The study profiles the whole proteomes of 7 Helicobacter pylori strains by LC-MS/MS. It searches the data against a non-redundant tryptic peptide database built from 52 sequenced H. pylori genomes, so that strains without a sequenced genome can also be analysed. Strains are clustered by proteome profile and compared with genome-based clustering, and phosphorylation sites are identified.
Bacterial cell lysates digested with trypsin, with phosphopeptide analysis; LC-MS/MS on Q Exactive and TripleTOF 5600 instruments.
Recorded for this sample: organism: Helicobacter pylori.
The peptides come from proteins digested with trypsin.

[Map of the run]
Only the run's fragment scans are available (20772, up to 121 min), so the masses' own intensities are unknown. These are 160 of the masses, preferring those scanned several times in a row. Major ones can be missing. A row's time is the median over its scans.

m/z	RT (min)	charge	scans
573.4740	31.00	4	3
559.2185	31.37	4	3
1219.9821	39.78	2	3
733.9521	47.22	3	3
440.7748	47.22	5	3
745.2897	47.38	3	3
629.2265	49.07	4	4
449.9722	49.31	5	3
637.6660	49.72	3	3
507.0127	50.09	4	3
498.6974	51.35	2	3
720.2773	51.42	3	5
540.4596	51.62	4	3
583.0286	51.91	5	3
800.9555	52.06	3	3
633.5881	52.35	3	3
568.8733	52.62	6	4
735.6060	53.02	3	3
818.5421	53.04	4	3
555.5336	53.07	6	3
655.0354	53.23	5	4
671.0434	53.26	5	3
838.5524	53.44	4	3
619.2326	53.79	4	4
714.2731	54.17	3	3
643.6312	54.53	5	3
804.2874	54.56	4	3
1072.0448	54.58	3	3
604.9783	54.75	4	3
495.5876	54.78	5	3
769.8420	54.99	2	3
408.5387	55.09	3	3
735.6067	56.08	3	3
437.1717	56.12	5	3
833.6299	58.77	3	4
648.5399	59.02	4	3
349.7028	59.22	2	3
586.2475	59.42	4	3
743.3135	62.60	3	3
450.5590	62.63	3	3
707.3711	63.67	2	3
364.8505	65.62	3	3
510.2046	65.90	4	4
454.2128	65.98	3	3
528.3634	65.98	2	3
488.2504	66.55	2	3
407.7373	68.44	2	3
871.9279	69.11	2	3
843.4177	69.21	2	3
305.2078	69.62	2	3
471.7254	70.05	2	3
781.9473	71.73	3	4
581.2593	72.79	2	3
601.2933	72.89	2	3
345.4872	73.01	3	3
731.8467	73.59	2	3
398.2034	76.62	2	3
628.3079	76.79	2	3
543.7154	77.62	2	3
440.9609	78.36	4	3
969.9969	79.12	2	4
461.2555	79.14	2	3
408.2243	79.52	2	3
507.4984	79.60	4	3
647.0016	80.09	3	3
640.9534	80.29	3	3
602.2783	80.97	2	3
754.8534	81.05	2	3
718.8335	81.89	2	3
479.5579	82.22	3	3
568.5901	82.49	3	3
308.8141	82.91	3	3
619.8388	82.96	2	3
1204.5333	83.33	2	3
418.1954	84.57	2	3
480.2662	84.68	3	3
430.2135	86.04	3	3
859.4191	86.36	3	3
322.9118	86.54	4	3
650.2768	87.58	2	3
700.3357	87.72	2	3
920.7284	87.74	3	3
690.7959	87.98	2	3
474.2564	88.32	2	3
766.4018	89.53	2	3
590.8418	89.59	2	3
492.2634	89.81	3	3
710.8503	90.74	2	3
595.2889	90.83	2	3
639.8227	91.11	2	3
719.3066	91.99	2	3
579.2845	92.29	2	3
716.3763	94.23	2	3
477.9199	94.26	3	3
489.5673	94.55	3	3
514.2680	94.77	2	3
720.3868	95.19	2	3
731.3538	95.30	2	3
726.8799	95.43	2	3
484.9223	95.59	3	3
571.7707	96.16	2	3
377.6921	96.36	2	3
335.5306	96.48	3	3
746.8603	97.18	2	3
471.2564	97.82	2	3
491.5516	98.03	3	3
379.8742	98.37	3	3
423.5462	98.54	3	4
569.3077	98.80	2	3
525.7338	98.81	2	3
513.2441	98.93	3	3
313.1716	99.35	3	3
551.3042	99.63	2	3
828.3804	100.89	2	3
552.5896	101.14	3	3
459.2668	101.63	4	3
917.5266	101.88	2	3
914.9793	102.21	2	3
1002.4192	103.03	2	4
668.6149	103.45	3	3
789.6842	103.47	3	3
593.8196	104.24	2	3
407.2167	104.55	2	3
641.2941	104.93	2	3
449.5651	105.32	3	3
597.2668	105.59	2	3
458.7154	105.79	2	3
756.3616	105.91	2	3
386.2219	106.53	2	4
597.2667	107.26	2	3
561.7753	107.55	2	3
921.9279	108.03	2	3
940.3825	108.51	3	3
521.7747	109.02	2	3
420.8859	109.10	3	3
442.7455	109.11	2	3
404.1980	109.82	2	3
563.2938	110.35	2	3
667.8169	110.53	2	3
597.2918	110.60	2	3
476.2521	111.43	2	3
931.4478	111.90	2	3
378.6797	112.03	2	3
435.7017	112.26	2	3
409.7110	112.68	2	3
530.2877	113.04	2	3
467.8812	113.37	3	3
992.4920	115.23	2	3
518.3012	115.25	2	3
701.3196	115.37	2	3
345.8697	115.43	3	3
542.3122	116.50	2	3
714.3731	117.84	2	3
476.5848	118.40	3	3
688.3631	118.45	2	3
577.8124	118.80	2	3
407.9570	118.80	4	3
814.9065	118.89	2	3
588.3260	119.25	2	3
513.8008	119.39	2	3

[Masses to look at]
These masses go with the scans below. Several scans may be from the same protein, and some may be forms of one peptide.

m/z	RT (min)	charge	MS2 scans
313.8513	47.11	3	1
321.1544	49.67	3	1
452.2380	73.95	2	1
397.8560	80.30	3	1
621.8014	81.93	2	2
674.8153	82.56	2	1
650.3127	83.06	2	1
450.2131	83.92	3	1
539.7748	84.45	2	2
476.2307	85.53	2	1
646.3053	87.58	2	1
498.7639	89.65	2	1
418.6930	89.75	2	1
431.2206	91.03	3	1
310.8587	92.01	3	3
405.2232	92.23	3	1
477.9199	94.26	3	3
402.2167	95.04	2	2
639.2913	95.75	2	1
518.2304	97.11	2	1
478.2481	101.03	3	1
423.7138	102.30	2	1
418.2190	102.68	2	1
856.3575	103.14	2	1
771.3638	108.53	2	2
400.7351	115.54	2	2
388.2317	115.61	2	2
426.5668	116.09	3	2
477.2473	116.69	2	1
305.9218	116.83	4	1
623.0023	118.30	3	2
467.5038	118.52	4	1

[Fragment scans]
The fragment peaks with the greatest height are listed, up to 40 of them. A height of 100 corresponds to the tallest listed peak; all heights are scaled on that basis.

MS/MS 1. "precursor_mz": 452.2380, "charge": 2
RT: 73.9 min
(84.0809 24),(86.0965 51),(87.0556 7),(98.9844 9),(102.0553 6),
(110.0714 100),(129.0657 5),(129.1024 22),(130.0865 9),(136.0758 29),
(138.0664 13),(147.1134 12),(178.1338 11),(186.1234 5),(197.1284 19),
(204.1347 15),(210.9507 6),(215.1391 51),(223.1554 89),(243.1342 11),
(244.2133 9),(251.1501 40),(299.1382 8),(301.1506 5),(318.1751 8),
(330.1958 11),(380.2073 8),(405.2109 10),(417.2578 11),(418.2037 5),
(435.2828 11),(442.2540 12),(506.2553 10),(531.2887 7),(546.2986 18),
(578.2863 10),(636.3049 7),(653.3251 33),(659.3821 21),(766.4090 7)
Best candidate: HIFTSNGK
Conf.: secure, 99%
Peak assignments: 84.0809 -> imm(K-NH3), 86.0965 -> imm(L/I), 87.0556 -> imm(N), 110.0714 -> imm(H), 129.1024 -> y1-H2O+, 130.0865 -> y1-NH3+, 147.1134 -> y1+, 186.1234 -> y2-H2O+, 204.1347 -> y2+, 223.1554 -> a2+, 251.1501 -> b2+, 301.1506 -> y3-NH3+, 318.1751 -> y3+, 380.2073 -> b3-H2O+, 405.2109 -> y4+, 506.2553 -> y5+, 636.3049 -> y6-NH3+, 653.3251 -> y6+, 766.4090 -> y7+

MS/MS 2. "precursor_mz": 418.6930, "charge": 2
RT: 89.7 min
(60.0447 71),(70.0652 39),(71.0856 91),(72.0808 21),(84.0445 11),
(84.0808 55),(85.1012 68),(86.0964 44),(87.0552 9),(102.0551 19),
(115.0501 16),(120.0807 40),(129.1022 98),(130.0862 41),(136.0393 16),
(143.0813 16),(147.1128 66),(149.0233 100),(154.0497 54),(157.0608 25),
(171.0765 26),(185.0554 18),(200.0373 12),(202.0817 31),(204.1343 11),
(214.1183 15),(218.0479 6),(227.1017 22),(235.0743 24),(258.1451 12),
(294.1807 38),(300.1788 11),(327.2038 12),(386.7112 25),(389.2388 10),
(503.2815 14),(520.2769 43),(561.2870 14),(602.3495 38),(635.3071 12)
Best candidate: SNDPEFK
Conf.: probable, 90%
Peak assignments: 60.0447 -> a1+, 70.0652 -> imm(P), 84.0445 -> imm(E-H2O), 84.0808 -> imm(K-NH3), 87.0552 -> imm(N), 102.0551 -> imm(E), 120.0807 -> imm(F), 129.1022 -> y1-H2O+, 130.0862 -> y1-NH3+, 147.1128 -> y1+, 185.0554 -> b2-NH3+, 202.0817 -> b2+, 294.1807 -> y2+, 520.2769 -> y4+, 635.3071 -> y5+

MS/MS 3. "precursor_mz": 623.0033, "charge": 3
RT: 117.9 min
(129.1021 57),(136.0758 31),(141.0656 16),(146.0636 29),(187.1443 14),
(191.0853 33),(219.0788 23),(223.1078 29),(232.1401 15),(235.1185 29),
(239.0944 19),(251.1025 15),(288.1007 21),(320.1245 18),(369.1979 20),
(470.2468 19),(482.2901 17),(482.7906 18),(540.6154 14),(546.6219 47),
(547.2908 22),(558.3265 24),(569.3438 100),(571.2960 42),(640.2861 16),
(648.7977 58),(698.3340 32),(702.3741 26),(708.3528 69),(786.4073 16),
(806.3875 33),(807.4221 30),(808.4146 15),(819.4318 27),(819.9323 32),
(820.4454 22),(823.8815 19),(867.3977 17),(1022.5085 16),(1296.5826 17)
Best candidate: TKPHVNIGTIGHVDH(cam)GK
Conf.: outside chance, 15%
Other contenders: TKPHVNIGTIGH(cam)VDHGK (outside chance, 15%)
These differ only in where the modification sits.
Peak assignments (top candidate): 129.1021 -> y1-H2O+, 546.6219 -> y15+++, 702.3741 -> y13++, 806.3875 -> y7+, 819.4318 -> y15++, 819.9323 -> y15++ iso1

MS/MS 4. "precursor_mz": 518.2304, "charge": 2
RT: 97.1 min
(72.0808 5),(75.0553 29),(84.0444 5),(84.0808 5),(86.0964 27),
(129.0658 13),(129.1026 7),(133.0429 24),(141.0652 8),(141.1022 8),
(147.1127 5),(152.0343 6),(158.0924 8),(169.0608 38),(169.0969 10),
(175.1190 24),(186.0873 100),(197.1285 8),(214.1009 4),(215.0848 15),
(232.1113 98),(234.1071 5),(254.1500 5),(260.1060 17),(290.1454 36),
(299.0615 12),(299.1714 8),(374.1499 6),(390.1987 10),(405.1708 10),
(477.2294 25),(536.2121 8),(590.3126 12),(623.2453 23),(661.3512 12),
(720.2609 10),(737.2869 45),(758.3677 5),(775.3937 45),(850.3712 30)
Best candidate: GQINSMDDR
Conf.: secure, 99%
Peak assignments: 84.0444 -> imm(Q-NH3), 86.0964 -> imm(L/I), 158.0924 -> a2+, 169.0608 -> b2-NH3+, 175.1190 -> y1+, 186.0873 -> b2+, 290.1454 -> y2+, 299.1714 -> b3+, 405.1708 -> y3+, 536.2121 -> y4+, 623.2453 -> y5+, 720.2609 -> y6-NH3+, 737.2869 -> y6+, 850.3712 -> y7+

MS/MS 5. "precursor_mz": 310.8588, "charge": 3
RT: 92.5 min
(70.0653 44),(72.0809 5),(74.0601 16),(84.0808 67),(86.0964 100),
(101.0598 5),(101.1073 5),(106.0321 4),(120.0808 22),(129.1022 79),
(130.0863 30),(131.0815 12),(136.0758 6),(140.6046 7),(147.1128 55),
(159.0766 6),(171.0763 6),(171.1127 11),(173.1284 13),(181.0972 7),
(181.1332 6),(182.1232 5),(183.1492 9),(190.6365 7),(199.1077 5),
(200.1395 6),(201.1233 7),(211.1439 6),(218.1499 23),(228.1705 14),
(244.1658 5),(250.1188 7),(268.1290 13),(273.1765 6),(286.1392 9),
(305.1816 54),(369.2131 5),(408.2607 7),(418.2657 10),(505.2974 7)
Best candidate: KVPTSLSAK
Conf.: secure, 99%
Peak assignments: 70.0653 -> imm(P), 72.0809 -> imm(V), 74.0601 -> y1++, 84.0808 -> imm(K-NH3), 86.0964 -> imm(L/I), 101.1073 -> a1+, 129.1022 -> y1-H2O+, 130.0863 -> y1-NH3+, 131.0815 -> internal-SA-CO, 147.1128 -> y1+, 159.0766 -> internal-SA, 171.1127 -> internal-PT-CO, 181.0972 -> internal-PT-H2O, 199.1077 -> internal-PT, 200.1395 -> y2-H2O+, 201.1233 -> y2-NH3+, 211.1439 -> b2-NH3+, 218.1499 -> y2+, 228.1705 -> b2+, 268.1290 -> internal-PTS-H2O, 286.1392 -> internal-PTS, 305.1816 -> y3+, 408.2607 -> b4-H2O+, 418.2657 -> y4+, 505.2974 -> y5+

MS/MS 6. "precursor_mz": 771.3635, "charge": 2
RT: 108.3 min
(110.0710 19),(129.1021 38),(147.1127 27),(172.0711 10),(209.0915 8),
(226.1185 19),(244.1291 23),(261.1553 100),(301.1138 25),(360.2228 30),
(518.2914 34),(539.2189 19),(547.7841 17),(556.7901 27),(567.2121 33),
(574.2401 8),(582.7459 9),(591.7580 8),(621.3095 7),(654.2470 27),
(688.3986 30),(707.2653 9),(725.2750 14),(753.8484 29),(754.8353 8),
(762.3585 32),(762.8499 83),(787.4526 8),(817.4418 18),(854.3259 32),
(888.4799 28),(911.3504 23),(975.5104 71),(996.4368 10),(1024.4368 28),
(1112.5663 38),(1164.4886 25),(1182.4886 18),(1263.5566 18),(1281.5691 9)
Best candidate: NGEEHSAEGLGTVNK
Conf.: secure, 99%
Peak assignments: 110.0710 -> imm(H), 129.1021 -> y1-H2O+, 147.1127 -> y1+, 172.0711 -> b2+, 244.1291 -> y2-NH3+, 261.1553 -> y2+, 301.1138 -> b3+, 360.2228 -> y3+, 518.2914 -> y5+, 539.2189 -> a5+, 547.7841 -> y11-H2O++, 556.7901 -> y11++, 567.2121 -> b5+, 582.7459 -> b12-H2O++, 591.7580 -> b12++, 621.3095 -> y12++, 654.2470 -> b6+, 688.3986 -> y7+, 707.2653 -> b7-H2O+, 725.2750 -> b7+, 762.3585 -> p-H2O++, 762.8499 -> p-NH3++, 817.4418 -> y8+, 854.3259 -> b8+, 888.4799 -> y9+, 911.3504 -> b9+, 975.5104 -> y10+, 996.4368 -> a10+, 1024.4368 -> b10+, 1112.5663 -> y11+, 1164.4886 -> b12-H2O+, 1182.4886 -> b12+, 1263.5566 -> b13-H2O+, 1281.5691 -> b13+

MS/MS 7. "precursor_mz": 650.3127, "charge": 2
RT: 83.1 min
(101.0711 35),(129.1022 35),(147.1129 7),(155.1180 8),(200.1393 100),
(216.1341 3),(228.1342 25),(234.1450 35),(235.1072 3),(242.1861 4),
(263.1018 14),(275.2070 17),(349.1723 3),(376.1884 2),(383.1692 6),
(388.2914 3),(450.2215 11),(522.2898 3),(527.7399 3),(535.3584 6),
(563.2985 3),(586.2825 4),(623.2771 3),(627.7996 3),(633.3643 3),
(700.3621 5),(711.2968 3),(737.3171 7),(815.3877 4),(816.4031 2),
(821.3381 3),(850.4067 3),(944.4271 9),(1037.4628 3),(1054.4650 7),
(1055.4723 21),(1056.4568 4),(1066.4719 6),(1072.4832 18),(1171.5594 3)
Best candidate: (cam)-AVQEDHITDSK
Conf.: favoured, 75%
Peak assignments: 101.0711 -> a1+, 129.1022 -> y1-H2O+, 147.1129 -> y1+, 200.1393 -> a2+, 216.1341 -> y2-H2O+, 228.1342 -> b2+, 234.1450 -> y2+, 349.1723 -> y3+, 450.2215 -> y4+, 527.7399 -> y9-H2O++, 563.2985 -> y5+, 586.2825 -> y10++, 700.3621 -> y6+, 737.3171 -> b6+, 815.3877 -> y7+, 850.4067 -> b7+, 944.4271 -> y8+, 1055.4723 -> y9-NH3+, 1066.4719 -> b9+, 1072.4832 -> y9+, 1171.5594 -> y10+

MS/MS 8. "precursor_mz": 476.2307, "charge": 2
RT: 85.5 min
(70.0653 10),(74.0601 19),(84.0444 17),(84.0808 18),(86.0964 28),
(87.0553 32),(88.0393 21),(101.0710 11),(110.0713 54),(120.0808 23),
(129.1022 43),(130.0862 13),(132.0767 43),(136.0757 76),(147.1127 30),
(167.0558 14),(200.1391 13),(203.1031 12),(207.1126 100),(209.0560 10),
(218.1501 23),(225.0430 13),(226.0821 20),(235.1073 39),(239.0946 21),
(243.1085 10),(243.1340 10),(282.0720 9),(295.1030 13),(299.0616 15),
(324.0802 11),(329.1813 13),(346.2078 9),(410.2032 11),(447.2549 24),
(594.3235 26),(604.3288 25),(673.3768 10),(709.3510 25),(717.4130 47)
Best candidate: NQDFTQAK
Conf.: secure, 99%
Peak assignments: 74.0601 -> imm(T), 84.0444 -> imm(Q-NH3), 84.0808 -> imm(K-NH3), 87.0553 -> a1+, 88.0393 -> imm(D), 101.0710 -> imm(Q), 120.0808 -> imm(F), 129.1022 -> y1-H2O+, 130.0862 -> y1-NH3+, 147.1127 -> y1+, 200.1391 -> y2-H2O+, 218.1501 -> y2+, 226.0821 -> b2-NH3+, 243.1085 -> b2+, 329.1813 -> y3-NH3+, 346.2078 -> y3+, 410.2032 -> y7-H2O++, 447.2549 -> y4+, 594.3235 -> y5+, 709.3510 -> y6+

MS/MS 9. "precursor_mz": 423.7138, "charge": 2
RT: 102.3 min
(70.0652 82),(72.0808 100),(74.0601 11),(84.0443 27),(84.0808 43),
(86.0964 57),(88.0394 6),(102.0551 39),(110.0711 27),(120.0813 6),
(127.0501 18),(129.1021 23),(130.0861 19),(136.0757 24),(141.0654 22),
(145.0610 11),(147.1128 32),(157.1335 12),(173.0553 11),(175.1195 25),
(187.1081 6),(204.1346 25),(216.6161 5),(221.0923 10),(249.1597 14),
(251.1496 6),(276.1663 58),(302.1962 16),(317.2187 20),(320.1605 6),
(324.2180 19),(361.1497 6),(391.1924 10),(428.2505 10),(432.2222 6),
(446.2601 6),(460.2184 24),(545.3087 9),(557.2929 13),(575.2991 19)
Best candidate: GDVEE(cam)LK
Conf.: outside chance, 20%
Other contenders: GDVEELK(cam) (outside chance, 15%)
These differ only in where the modification sits.
Peak assignments (top candidate): 72.0808 -> imm(V), 84.0443 -> imm(E-H2O), 84.0808 -> imm(K-NH3), 86.0964 -> imm(L/I), 88.0394 -> imm(D), 102.0551 -> imm(E), 129.1021 -> y1-H2O+, 130.0861 -> y1-NH3+, 145.0610 -> a2+, 147.1128 -> y1+, 173.0553 -> b2+, 428.2505 -> y3-H2O+, 446.2601 -> y3+, 557.2929 -> y4-H2O+, 575.2991 -> y4+

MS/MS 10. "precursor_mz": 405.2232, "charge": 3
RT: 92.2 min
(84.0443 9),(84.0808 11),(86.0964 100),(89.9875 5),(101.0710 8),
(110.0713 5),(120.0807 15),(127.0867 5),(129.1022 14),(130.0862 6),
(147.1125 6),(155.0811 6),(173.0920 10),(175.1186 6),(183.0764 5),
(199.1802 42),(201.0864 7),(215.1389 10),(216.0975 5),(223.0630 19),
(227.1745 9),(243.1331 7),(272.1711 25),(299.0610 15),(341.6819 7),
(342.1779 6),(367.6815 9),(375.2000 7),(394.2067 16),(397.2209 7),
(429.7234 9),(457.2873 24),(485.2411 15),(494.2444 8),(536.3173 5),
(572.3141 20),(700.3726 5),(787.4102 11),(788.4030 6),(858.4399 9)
Best candidate: LLEASQDGKPR
Conf.: secure, 99%
Peak assignments: 84.0443 -> imm(E-H2O), 84.0808 -> imm(K-NH3), 86.0964 -> imm(L/I), 101.0710 -> imm(Q), 173.0920 -> internal-EA-CO, 175.1186 -> y1+, 183.0764 -> internal-EA-H2O, 199.1802 -> a2+, 201.0864 -> internal-EA, 215.1389 -> internal-LE-CO, 216.0975 -> internal-SQ, 227.1745 -> b2+, 243.1331 -> internal-LE, 272.1711 -> y2+, 341.6819 -> y6-H2O++, 342.1779 -> y6-NH3++, 394.2067 -> y7++, 429.7234 -> y8++, 457.2873 -> y4+, 485.2411 -> y9-H2O++, 494.2444 -> y9++, 572.3141 -> y5+, 700.3726 -> y6+, 787.4102 -> y7+, 858.4399 -> y8+

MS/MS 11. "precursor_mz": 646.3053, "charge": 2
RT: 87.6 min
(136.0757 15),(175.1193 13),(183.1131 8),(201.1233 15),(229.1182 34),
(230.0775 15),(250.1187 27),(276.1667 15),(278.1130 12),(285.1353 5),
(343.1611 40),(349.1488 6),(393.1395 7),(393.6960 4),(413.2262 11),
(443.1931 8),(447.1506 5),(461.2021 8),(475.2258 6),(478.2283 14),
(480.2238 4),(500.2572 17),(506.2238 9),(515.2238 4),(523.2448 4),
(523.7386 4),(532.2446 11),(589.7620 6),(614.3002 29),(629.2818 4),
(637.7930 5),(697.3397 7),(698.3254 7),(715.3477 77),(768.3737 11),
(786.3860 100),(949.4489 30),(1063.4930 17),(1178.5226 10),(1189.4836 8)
Best candidate: LDNYATNSHTR
Conf.: secure, 99%
Peak assignments: 136.0757 -> imm(Y), 175.1193 -> y1+, 201.1233 -> a2+, 229.1182 -> b2+, 230.0775 -> internal-DN, 250.1187 -> internal-NY-CO, 276.1667 -> y2+, 278.1130 -> internal-NY, 343.1611 -> b3+, 349.1488 -> internal-NYA, 393.1395 -> internal-DNY, 393.6960 -> y7++, 413.2262 -> y3+, 475.2258 -> y8++, 478.2283 -> a4+, 500.2572 -> y4+, 506.2238 -> b4+, 523.2448 -> y9-H2O++, 523.7386 -> y9-NH3++, 532.2446 -> y9++, 589.7620 -> y10++, 614.3002 -> y5+, 637.7930 -> p-NH3++, 697.3397 -> y6-H2O+, 698.3254 -> y6-NH3+, 715.3477 -> y6+, 768.3737 -> y7-H2O+, 786.3860 -> y7+, 949.4489 -> y8+, 1063.4930 -> y9+, 1178.5226 -> y10+

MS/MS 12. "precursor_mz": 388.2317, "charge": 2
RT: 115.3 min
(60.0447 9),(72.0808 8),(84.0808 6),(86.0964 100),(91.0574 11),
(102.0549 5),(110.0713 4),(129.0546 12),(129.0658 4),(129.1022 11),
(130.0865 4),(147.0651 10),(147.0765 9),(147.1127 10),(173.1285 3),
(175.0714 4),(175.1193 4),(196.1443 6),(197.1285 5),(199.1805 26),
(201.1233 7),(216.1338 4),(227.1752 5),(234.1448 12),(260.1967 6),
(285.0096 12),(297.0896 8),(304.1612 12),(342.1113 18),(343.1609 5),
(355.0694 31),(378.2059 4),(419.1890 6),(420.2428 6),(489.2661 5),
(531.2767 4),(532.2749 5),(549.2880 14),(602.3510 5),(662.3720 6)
Best candidate: LLESVSK
Conf.: probable, 95%
Peak assignments: 60.0447 -> imm(S), 72.0808 -> imm(V), 84.0808 -> imm(K-NH3), 86.0964 -> imm(L/I), 102.0549 -> imm(E), 129.1022 -> y1-H2O+, 130.0865 -> y1-NH3+, 147.1127 -> y1+, 199.1805 -> a2+, 216.1338 -> y2-H2O+, 227.1752 -> b2+, 234.1448 -> y2+, 420.2428 -> y4+, 531.2767 -> y5-H2O+, 549.2880 -> y5+, 662.3720 -> y6+

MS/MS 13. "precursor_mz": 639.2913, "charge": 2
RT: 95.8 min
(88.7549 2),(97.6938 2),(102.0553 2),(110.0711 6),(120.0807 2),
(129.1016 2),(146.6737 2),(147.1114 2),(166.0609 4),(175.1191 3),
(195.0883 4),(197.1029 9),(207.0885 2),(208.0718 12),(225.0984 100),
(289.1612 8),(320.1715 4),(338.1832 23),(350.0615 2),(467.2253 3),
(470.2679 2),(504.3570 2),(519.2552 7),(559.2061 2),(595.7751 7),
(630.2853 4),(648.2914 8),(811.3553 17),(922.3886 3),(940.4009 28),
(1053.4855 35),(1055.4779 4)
Best candidate: SHIEYETENR
Conf.: secure, 99%
Peak assignments: 102.0553 -> imm(E), 110.0711 -> imm(H), 175.1191 -> y1+, 197.1029 -> a2+, 207.0885 -> b2-H2O+, 225.0984 -> b2+, 289.1612 -> y2+, 320.1715 -> b3-H2O+, 338.1832 -> b3+, 467.2253 -> b4+, 519.2552 -> y4+, 595.7751 -> y9++, 630.2853 -> b5+, 648.2914 -> y5+, 811.3553 -> y6+, 922.3886 -> y7-H2O+, 940.4009 -> y7+, 1053.4855 -> y8+

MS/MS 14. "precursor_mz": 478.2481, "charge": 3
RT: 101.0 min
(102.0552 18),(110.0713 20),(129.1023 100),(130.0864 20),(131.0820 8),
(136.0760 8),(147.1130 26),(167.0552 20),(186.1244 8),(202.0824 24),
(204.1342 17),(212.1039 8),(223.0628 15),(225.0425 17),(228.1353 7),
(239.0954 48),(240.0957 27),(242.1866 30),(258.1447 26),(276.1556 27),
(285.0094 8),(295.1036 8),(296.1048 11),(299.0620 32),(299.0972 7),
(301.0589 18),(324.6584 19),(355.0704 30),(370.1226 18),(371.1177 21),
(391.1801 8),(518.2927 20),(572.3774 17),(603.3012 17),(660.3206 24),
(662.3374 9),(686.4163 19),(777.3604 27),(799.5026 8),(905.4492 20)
Best candidate: INSNVKDGTIN(deam)EK
Conf.: secure, 99%
Peak assignments: 102.0552 -> imm(E), 129.1023 -> y1-H2O+, 130.0864 -> y1-NH3+, 147.1130 -> y1+, 228.1353 -> b2+, 258.1447 -> y2-H2O+, 276.1556 -> y2+, 391.1801 -> y3+, 603.3012 -> y11++, 660.3206 -> y12++, 662.3374 -> y6+, 777.3604 -> y7+, 905.4492 -> y8+

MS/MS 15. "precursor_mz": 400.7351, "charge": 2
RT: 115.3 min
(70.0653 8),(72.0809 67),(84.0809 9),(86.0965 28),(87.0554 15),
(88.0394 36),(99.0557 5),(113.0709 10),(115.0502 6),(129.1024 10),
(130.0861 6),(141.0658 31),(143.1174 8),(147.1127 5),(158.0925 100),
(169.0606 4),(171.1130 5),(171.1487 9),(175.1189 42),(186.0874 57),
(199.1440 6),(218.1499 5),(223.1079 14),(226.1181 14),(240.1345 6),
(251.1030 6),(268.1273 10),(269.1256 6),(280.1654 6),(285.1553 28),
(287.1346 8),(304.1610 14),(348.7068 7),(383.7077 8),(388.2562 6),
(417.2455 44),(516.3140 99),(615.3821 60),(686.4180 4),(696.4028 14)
Best candidate: NAVVLER
Conf.: secure, 99%
Peak assignments: 72.0809 -> imm(V), 86.0965 -> imm(L/I), 87.0554 -> a1+, 143.1174 -> internal-AV-CO, 158.0925 -> a2+, 169.0606 -> b2-NH3+, 171.1130 -> internal-AV, 171.1487 -> internal-VV-CO, 175.1189 -> y1+, 186.0874 -> b2+, 199.1440 -> internal-VV, 268.1273 -> b3-NH3+, 285.1553 -> b3+, 287.1346 -> y2-NH3+, 304.1610 -> y2+, 417.2455 -> y3+, 516.3140 -> y4+, 615.3821 -> y5+, 686.4180 -> y6+

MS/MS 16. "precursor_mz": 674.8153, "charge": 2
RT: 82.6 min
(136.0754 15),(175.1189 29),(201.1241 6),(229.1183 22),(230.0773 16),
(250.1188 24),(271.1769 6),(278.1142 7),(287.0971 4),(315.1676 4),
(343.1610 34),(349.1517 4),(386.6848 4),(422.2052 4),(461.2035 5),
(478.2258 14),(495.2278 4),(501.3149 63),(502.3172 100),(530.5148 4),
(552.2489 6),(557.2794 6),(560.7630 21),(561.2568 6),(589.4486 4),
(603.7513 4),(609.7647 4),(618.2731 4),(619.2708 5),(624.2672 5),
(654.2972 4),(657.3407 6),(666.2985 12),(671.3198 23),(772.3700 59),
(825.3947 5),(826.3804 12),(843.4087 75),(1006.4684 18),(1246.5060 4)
Best candidate: LDNYTTNNHTR
Conf.: secure, 99%
Peak assignments: 136.0754 -> imm(Y), 175.1189 -> y1+, 201.1241 -> a2+, 229.1183 -> b2+, 230.0773 -> internal-DN, 250.1188 -> internal-NY-CO, 278.1142 -> internal-NY, 315.1676 -> a3+, 343.1610 -> b3+, 422.2052 -> y7++, 495.2278 -> y8-NH3++, 552.2489 -> y9-NH3++, 560.7630 -> y9++, 609.7647 -> y10-NH3++, 618.2731 -> y10++, 666.2985 -> p-NH3++, 825.3947 -> y7-H2O+, 826.3804 -> y7-NH3+, 843.4087 -> y7+, 1006.4684 -> y8+

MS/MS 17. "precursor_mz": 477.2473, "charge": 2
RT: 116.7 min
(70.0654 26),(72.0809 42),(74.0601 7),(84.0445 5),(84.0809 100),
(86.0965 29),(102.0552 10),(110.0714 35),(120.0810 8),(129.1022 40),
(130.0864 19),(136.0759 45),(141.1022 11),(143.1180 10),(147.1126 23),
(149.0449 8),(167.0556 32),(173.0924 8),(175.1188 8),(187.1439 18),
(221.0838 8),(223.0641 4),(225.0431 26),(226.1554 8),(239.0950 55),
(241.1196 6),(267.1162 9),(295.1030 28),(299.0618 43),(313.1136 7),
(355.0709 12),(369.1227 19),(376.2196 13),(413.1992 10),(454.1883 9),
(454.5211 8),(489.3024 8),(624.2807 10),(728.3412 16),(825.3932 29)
Best candidate: KPSFTMSR
Conf.: probable, 90%
Peak assignments: 70.0654 -> imm(P), 74.0601 -> imm(T), 84.0809 -> imm(K-NH3), 120.0810 -> imm(F), 175.1188 -> y1+, 226.1554 -> b2+, 413.1992 -> y7++, 624.2807 -> y5-NH3+, 728.3412 -> y6+, 825.3932 -> y7+

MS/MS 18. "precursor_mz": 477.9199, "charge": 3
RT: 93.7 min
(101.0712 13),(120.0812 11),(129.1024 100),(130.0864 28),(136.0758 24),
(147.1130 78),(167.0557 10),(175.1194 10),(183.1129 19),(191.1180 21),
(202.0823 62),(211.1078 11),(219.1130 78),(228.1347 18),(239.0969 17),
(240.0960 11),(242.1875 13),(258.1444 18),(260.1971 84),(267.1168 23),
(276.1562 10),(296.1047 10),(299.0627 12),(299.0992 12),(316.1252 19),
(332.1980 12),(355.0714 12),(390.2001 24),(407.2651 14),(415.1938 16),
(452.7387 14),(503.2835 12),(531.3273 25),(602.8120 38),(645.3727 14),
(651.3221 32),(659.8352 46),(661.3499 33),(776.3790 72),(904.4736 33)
Compared with scan 14, this peptide measures about 0.98 Da lighter. Recurring here: that scan's b2+, y1+ and y2+. Shifted by that mass, divided by the ion's charge: scan 14's y3+ to 390.2001, y6+ to 661.3499, y7+ to 776.3790, y8+ to 904.4736, y11++ to 602.8120.
Best candidate: INSNVKDGTINEK
Conf.: secure, 99%
Peak assignments: 129.1024 -> y1-H2O+, 130.0864 -> y1-NH3+, 147.1130 -> y1+, 202.0823 -> internal-NS, 211.1078 -> b2-NH3+, 228.1347 -> b2+, 258.1444 -> y2-H2O+, 276.1562 -> y2+, 316.1252 -> internal-NSN, 390.2001 -> y3+, 415.1938 -> internal-NSNV, 452.7387 -> y8++, 503.2835 -> y4+, 602.8120 -> y11++, 651.3221 -> y12-NH3++, 659.8352 -> y12++, 661.3499 -> y6+, 776.3790 -> y7+, 904.4736 -> y8+

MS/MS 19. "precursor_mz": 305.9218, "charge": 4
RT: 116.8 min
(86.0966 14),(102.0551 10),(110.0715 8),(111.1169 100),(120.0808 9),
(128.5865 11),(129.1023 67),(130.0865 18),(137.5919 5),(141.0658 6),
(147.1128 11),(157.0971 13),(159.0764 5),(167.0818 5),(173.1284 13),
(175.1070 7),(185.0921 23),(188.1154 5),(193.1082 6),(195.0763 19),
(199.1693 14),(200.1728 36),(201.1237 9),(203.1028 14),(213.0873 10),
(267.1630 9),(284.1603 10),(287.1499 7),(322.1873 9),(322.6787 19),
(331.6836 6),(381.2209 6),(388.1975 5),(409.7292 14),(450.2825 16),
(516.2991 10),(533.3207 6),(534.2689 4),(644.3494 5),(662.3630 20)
Best candidate: TTVTGVEMVRK
Conf.: secure, 99%
Peak assignments: 102.0551 -> imm(E), 129.1023 -> y1-H2O+, 130.0865 -> y1-NH3+, 147.1128 -> y1+, 175.1070 -> a2+, 185.0921 -> b2-H2O+, 203.1028 -> b2+, 267.1630 -> y4++, 284.1603 -> b3-H2O+, 322.6787 -> y5-H2O++, 331.6836 -> y5++, 381.2209 -> y6++, 409.7292 -> y7++, 516.2991 -> y4-NH3+, 533.3207 -> y4+, 644.3494 -> y5-H2O+, 662.3630 -> y5+

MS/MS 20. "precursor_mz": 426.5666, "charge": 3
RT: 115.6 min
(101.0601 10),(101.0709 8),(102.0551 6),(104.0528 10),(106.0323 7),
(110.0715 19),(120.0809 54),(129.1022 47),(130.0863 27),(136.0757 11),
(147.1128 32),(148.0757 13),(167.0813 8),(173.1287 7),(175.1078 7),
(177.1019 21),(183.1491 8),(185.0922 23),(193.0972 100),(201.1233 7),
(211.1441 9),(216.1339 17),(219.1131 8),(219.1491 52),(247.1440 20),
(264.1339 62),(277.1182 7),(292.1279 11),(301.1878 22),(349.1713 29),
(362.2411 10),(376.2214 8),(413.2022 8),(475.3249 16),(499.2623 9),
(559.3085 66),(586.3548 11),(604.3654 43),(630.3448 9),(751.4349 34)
Best candidate: TQVFRELDAAK
Conf.: outside chance, 20%
Other contenders: TTVTGVEM(cam)VRK (outside chance, 20%); TTVTGVE(cam)MVRK (outside chance, 15%)
Peak assignments (top candidate): 101.0709 -> imm(Q), 102.0551 -> imm(E), 120.0809 -> imm(F), 129.1022 -> y1-H2O+, 130.0863 -> y1-NH3+, 147.1128 -> y1+, 201.1233 -> y2-NH3+, 301.1878 -> a3+

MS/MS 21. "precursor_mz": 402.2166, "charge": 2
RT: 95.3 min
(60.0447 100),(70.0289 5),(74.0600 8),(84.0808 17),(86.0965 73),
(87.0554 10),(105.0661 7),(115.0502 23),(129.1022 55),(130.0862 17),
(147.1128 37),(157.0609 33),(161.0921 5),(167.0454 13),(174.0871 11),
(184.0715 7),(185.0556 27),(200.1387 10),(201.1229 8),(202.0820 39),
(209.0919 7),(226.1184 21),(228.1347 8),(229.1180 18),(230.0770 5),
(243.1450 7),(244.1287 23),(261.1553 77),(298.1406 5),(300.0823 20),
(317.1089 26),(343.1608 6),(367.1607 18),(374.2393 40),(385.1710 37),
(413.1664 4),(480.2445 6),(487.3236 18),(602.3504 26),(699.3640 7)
Best candidate: SNDLINK
Conf.: secure, 99%
Peak assignments: 60.0447 -> a1+, 84.0808 -> imm(K-NH3), 86.0965 -> imm(L/I), 87.0554 -> imm(N), 129.1022 -> y1-H2O+, 130.0862 -> y1-NH3+, 147.1128 -> y1+, 174.0871 -> a2+, 184.0715 -> b2-H2O+, 185.0556 -> b2-NH3+, 200.1387 -> internal-IN-CO, 201.1229 -> internal-DL-CO, 202.0820 -> b2+, 228.1347 -> internal-IN, 229.1180 -> internal-DL, 230.0770 -> internal-ND, 243.1450 -> y2-H2O+, 244.1287 -> y2-NH3+, 261.1553 -> y2+, 300.0823 -> b3-NH3+, 317.1089 -> b3+, 343.1608 -> internal-NDL, 374.2393 -> y3+, 413.1664 -> b4-NH3+, 487.3236 -> y4+, 602.3504 -> y5+, 699.3640 -> y6-NH3+

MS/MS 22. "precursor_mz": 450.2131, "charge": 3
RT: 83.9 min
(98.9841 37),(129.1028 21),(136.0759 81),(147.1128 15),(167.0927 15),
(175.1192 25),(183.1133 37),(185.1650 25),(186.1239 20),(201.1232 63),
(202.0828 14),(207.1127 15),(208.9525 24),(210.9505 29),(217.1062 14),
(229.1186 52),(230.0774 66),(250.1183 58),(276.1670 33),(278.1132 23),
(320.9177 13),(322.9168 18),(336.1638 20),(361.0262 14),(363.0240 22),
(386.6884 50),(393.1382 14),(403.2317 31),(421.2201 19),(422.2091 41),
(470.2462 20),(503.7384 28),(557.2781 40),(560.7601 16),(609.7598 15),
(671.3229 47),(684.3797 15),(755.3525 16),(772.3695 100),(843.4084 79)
The same neutral mass as scan 16, in a different charge state. The peaks in common include that scan's b2+, y1+, y7+, y7++ and y9++.
Best candidate: LDNYTTNNHTR
Conf.: secure, 99%
Peak assignments: 136.0759 -> imm(Y), 175.1192 -> y1+, 201.1232 -> a2+, 229.1186 -> b2+, 276.1670 -> y2+, 336.1638 -> y8+++, 393.1382 -> internal-DNY, 422.2091 -> y7++, 503.7384 -> y8++, 560.7601 -> y9++, 609.7598 -> y10-NH3++, 843.4084 -> y7+

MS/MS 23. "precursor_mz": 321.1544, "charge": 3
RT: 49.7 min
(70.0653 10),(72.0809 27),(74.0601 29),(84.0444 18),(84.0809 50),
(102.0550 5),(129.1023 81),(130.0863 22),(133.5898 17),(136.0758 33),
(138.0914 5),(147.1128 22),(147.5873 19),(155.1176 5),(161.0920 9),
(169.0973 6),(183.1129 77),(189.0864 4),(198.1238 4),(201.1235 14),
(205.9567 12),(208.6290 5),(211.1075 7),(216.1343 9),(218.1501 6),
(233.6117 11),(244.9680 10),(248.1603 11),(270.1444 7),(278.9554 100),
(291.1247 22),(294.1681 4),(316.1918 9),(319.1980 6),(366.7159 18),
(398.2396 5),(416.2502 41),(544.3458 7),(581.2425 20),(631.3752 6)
Best candidate: RHGDDYAK
Conf.: secure, 99%
Peak assignments: 74.0601 -> y1++, 84.0809 -> imm(K-NH3), 129.1023 -> y1-H2O+, 130.0863 -> y1-NH3+, 136.0758 -> imm(Y), 147.1128 -> y1+, 147.5873 -> b2++, 201.1235 -> y2-NH3+, 218.1501 -> y2+, 233.6117 -> b4++, 291.1247 -> b5++, 294.1681 -> b2+, 581.2425 -> b5+

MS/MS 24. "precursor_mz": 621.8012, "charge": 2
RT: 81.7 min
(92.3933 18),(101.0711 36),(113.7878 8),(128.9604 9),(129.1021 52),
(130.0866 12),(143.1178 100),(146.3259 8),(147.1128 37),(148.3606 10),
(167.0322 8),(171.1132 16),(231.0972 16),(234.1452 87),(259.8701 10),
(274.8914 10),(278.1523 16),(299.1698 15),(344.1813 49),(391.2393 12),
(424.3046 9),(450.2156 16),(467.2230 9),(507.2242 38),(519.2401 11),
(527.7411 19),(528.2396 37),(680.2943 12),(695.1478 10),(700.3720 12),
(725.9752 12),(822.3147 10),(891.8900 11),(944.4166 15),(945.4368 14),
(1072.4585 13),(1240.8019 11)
Best candidate: AVQEDHITDSK
Conf.: secure, 99%
Peak assignments: 101.0711 -> imm(Q), 129.1021 -> y1-H2O+, 130.0866 -> y1-NH3+, 143.1178 -> a2+, 147.1128 -> y1+, 171.1132 -> b2+, 234.1452 -> y2+, 299.1698 -> b3+, 450.2156 -> y4+, 467.2230 -> internal-DHIT, 527.7411 -> y9-H2O++, 528.2396 -> y9-NH3++, 680.2943 -> b6+, 700.3720 -> y6+, 944.4166 -> y8+

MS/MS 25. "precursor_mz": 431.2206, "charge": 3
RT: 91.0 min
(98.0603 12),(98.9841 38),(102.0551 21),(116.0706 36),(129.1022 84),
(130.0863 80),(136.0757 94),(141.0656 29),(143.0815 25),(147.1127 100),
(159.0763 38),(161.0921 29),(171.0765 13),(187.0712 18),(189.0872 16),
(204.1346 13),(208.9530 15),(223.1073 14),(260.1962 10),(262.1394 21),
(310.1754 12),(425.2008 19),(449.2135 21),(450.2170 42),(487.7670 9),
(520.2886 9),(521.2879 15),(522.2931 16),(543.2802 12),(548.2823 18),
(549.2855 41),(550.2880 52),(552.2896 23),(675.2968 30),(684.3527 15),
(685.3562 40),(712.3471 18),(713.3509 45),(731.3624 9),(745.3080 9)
Best candidate: STEQSERDVIK
Conf.: probable, 90%
Peak assignments: 102.0551 -> imm(E), 129.1022 -> y1-H2O+, 130.0863 -> y1-NH3+, 147.1127 -> y1+, 161.0921 -> a2+, 171.0765 -> b2-H2O+, 189.0872 -> b2+, 260.1962 -> y2+, 487.7670 -> y8++, 543.2802 -> y9-H2O++, 552.2896 -> y9++

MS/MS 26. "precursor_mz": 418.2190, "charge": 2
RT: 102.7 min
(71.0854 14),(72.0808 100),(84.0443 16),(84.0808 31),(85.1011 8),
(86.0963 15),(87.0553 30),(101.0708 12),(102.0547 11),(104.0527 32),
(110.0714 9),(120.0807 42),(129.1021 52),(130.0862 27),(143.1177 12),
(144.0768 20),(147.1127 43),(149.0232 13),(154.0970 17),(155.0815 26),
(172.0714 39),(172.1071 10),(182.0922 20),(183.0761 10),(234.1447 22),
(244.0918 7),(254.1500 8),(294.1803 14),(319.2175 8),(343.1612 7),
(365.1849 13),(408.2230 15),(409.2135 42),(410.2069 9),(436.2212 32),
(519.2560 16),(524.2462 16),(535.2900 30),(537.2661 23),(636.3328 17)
Best candidate: QAVENFK
Conf.: probable, 95%
Peak assignments: 72.0808 -> imm(V), 84.0443 -> imm(E-H2O), 84.0808 -> imm(K-NH3), 87.0553 -> imm(N), 101.0708 -> a1+, 102.0547 -> imm(E), 120.0807 -> imm(F), 129.1021 -> y1-H2O+, 130.0862 -> y1-NH3+, 147.1127 -> y1+, 172.1071 -> a2+, 182.0922 -> b2-H2O+, 183.0761 -> b2-NH3+, 244.0918 -> internal-EN, 294.1803 -> y2+, 343.1612 -> internal-VEN, 408.2230 -> y3+, 409.2135 -> p-H2O++, 410.2069 -> b4-H2O+, 519.2560 -> y4-H2O+, 524.2462 -> b5-H2O+, 537.2661 -> y4+, 636.3328 -> y5+

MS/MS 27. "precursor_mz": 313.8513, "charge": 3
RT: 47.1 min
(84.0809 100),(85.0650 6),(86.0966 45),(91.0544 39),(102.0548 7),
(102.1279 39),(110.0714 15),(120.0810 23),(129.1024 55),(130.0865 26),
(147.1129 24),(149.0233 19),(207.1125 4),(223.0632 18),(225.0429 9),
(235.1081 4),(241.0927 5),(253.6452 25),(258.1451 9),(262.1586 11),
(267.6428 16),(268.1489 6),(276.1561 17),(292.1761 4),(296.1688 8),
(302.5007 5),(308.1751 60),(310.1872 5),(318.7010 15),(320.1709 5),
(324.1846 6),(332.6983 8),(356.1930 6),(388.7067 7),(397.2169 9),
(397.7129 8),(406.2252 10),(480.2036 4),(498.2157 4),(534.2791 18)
Best candidate: KREHLEK
Conf.: probable, 85%
Peak assignments: 84.0809 -> imm(K-NH3), 86.0966 -> imm(L/I), 102.0548 -> imm(E), 110.0714 -> imm(H), 129.1024 -> y1-H2O+, 130.0865 -> y1-NH3+, 147.1129 -> y1+, 258.1451 -> y2-H2O+, 267.6428 -> b4-NH3++, 276.1561 -> y2+, 308.1751 -> p-NH3+++, 324.1846 -> b5-NH3++, 332.6983 -> b5++, 388.7067 -> b6-NH3++, 397.2169 -> b6++, 397.7129 -> y6-NH3++, 406.2252 -> y6++, 534.2791 -> b4-NH3+

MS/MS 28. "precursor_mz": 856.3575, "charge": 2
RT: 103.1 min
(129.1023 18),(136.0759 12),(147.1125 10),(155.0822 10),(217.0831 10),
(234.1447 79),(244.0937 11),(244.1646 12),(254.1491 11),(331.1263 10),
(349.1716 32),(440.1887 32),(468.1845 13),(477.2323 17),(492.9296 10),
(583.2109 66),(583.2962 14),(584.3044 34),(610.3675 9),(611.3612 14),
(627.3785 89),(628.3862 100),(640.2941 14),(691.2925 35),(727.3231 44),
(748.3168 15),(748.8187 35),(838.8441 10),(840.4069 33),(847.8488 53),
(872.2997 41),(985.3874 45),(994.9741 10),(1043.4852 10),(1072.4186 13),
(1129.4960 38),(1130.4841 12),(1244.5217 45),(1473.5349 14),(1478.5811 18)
Best candidate: SENHDSSDLSYQDSK
Conf.: secure, 99%
Peak assignments: 129.1023 -> y1-H2O+, 136.0759 -> imm(Y), 147.1125 -> y1+, 217.0831 -> b2+, 234.1447 -> y2+, 244.0937 -> internal-EN, 331.1263 -> b3+, 349.1716 -> y3+, 440.1887 -> a4+, 468.1845 -> b4+, 477.2323 -> y4+, 583.2109 -> b5+, 640.2941 -> y5+, 691.2925 -> y12++, 727.3231 -> y6+, 748.3168 -> y13++, 840.4069 -> y7+, 847.8488 -> p-NH3++, 872.2997 -> b8+, 985.3874 -> b9+, 1072.4186 -> b10+, 1129.4960 -> y10+, 1244.5217 -> y11+, 1478.5811 -> b13+

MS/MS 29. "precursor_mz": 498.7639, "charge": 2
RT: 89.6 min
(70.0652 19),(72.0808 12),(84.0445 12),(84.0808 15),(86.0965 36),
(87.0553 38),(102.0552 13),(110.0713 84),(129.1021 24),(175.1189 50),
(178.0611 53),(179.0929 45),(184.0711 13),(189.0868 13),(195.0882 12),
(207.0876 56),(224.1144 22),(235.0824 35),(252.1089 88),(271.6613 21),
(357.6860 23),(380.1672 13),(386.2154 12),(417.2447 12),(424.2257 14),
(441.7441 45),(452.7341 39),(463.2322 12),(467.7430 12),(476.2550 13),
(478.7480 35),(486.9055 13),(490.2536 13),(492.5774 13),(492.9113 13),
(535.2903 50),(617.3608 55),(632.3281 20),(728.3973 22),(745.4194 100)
Best candidate: (cam)-GHQSLIER
Conf.: uncertain, 45%
Other contenders: GH(cam)QSLIER (outside chance, 35%)
These differ only in where the modification sits.
Peak assignments (top candidate): 84.0445 -> imm(E-H2O), 86.0965 -> imm(L/I), 87.0553 -> a1+, 102.0552 -> imm(E), 110.0713 -> imm(H), 175.1189 -> y1+, 224.1144 -> a2+, 252.1089 -> b2+, 380.1672 -> b3+, 417.2447 -> y3+, 441.7441 -> y7++, 490.2536 -> p-NH3++, 617.3608 -> y5+, 728.3973 -> y6-NH3+, 745.4194 -> y6+

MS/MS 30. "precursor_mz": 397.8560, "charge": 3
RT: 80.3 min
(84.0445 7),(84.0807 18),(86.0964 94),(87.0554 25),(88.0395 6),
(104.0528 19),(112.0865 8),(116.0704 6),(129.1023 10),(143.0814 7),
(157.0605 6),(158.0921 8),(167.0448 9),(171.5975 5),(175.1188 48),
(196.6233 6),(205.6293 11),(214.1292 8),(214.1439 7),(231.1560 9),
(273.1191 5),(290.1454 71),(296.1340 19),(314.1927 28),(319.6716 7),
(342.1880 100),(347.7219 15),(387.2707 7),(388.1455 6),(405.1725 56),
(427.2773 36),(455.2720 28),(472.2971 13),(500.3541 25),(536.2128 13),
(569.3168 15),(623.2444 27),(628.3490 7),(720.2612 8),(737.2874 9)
Relative to scan 4, this peptide measures about 156.10 Da heavier. The peaks in common include that scan's y1+, y2+, y3+, y4+, y5+ and y6+. Moved by the same mass: that scan's b2+ to 342.1880 (b3+ here), b3+ to 455.2720 (b4+ here).
Best candidate: RGQINSMDDR
Conf.: secure, 99%
Peak assignments: 84.0445 -> imm(Q-NH3), 86.0964 -> imm(L/I), 87.0554 -> imm(N), 88.0395 -> imm(D), 104.0528 -> imm(M), 112.0865 -> imm(R-NH3), 158.0921 -> y1-NH3+, 171.5975 -> b3++, 175.1188 -> y1+, 214.1292 -> b2+, 273.1191 -> y2-NH3+, 290.1454 -> y2+, 314.1927 -> a3+, 319.6716 -> b6-H2O++, 342.1880 -> b3+, 388.1455 -> y3-NH3+, 405.1725 -> y3+, 427.2773 -> a4+, 455.2720 -> b4+, 536.2128 -> y4+, 569.3168 -> b5+, 623.2444 -> y5+, 720.2612 -> y6-NH3+, 737.2874 -> y6+

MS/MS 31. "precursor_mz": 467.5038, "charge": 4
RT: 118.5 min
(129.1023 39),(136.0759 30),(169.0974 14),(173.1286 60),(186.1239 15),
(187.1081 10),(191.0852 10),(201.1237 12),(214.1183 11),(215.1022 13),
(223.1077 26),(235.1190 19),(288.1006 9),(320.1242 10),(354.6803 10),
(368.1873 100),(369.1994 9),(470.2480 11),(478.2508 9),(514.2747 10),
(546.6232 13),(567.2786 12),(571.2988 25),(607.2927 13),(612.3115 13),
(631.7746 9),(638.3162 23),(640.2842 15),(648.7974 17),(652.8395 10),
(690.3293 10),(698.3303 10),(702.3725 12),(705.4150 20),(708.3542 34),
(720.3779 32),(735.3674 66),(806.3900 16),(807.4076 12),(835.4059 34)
Best candidate: TKPHVNIGTIGHVDH(cam)GK
Conf.: outside chance, 30%
Other contenders: TKPHVNIGTIGHVD(cam)HGK (outside chance, 5%)
These differ only in where the modification sits.
Peak assignments (top candidate): 129.1023 -> y1-H2O+, 186.1239 -> y2-H2O+, 187.1081 -> y2-NH3+, 514.2747 -> y14+++, 546.6232 -> y15+++, 612.3115 -> y5+, 652.8395 -> y12++, 702.3725 -> y13++, 806.3900 -> y7+

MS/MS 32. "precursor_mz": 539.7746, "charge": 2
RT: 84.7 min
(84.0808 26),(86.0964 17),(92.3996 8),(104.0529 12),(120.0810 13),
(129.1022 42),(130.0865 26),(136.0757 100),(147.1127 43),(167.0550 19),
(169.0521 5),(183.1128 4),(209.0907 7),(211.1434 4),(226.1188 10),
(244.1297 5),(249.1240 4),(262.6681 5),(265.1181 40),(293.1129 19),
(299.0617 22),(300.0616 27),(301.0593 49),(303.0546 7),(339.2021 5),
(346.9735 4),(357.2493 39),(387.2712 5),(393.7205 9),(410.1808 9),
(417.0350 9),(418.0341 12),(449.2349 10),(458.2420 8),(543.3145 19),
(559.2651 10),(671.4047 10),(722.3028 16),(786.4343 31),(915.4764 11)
Best candidate: YEDKGEPLK
Conf.: secure, 99%
Peak assignments: 84.0808 -> imm(K-NH3), 86.0964 -> imm(L/I), 129.1022 -> y1-H2O+, 130.0865 -> y1-NH3+, 136.0757 -> imm(Y), 147.1127 -> y1+, 211.1434 -> internal-PL, 244.1297 -> internal-DK, 265.1181 -> a2+, 293.1129 -> b2+, 357.2493 -> y3+, 393.7205 -> y7++, 410.1808 -> b7++, 449.2349 -> y8-H2O++, 458.2420 -> y8++, 543.3145 -> y5+, 671.4047 -> y6+, 722.3028 -> b6+, 786.4343 -> y7+, 915.4764 -> y8+

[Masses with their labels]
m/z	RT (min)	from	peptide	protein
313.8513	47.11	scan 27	KREHLEK	cagA
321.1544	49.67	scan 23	RHGDDYAK	HP_1588 (or a close relative)
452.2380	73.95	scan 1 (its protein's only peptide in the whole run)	HIFTSNGK	L-lactate permease (A0AAX0RJG7) (rests on one peptide)
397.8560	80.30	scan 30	RGQINSMDDR	fusA
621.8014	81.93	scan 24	AVQEDHITDSK	Hemolysin (A0A1Q2RUL0)
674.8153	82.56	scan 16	LDNYTTNNHTR	a variant or close relative of cagA
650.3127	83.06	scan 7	(cam)-AVQEDHITDSK (uncertain)	Hemolysin (A0A1Q2RUL0), if the peptide is right
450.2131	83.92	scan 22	LDNYTTNNHTR	a variant or close relative of cagA
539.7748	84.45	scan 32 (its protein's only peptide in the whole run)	YEDKGEPLK	(Fe-S)-binding protein (A0AB37V004) (rests on one peptide)
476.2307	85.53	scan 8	NQDFTQAK	a variant or close relative of hcpA
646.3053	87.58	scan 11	LDNYATNSHTR	a variant or close relative of cagA
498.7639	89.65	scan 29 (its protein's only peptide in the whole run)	(cam)-GHQSLIER (site uncertain)	panC (rests on one peptide)
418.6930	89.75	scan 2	SNDPEFK	Flagellar hook protein FlgE (A0ABD7CCG7)
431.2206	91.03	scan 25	STEQSERDVIK	Arginase (A0A6F8E8G8)
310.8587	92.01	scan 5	KVPTSLSAK	cagA
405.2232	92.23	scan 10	LLEASQDGKPR	Flagellar hook protein FlgE (A0ABD7CCG7)
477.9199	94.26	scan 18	INSNVKDGTINEK	a variant or close relative of cagA
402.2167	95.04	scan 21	SNDLINK	a variant or close relative of cagA
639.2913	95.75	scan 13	SHIEYETENR	tuf
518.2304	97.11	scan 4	GQINSMDDR	fusA
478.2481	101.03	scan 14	INSNVKDGTIN(deam)EK	a variant or close relative of cagA
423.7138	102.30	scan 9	GDVEE(cam)LK (only a guess)	Hemolysin (A0A1Q2RUL0), if the peptide is right
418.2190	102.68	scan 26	QAVENFK	hcpA
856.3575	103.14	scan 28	SENHDSSDLSYQDSK	Flagellar hook protein FlgE (A0ABD7CCG7)
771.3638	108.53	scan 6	NGEEHSAEGLGTVNK	a variant or close relative of Hemolysin (A0A1Q2RUL0)
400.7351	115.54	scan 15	NAVVLER	fusA
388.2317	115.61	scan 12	LLESVSK	Poly E-rich protein (A0A518YG16)
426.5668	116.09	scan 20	TQVFRELDAAK (only a guess)	-
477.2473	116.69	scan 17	KPSFTMSR	Arginase (A0A6F8E8G8)
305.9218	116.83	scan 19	TTVTGVEMVRK	a variant or close relative of tuf
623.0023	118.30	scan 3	TKPHVNIGTIGHVDH(cam)GK (only a guess)	tuf, if the peptide is right
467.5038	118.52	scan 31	TKPHVNIGTIGHVDH(cam)GK (only a guess)	tuf, if the peptide is right

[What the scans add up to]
- Scans 2, 10 and 28: 3 peptides of Flagellar hook protein FlgE (HGK51_04410, A0ABD7CCG7). These scans cover residues 36-42 and 451-476 of its 605 residues.
- Scans 4, 15 and 30: 3 peptides of Elongation factor G (fusA, P56002). These scans cover residues 394-400 and 627-636 of its 692 residues.
- Scans 5, 11, 14, 16, 18, 21, 22 and 27: 6 peptides of Cytotoxin associated protein A (cagA, Q60FQ7) or of its close relatives.
- Scans 6 and 24: 2 peptides of Hemolysin (F7218_05725, A0A1Q2RUL0) or of its close relatives. Scans 7 and 9 may belong here too.
- Scans 8 and 26: 2 peptides of Beta-lactamase (hcpA, A0AAE7P6U6) or of its close relatives.
- Scans 13 and 19: 2 peptides of Elongation factor Tu (tuf, P56003) or of its close relatives. Scans 3 and 31 may belong here too.
- Scans 17 and 25: 2 peptides of Arginase (A0A6F8E8G8). These scans cover residues 186-196 and 315-322 of its 322 residues.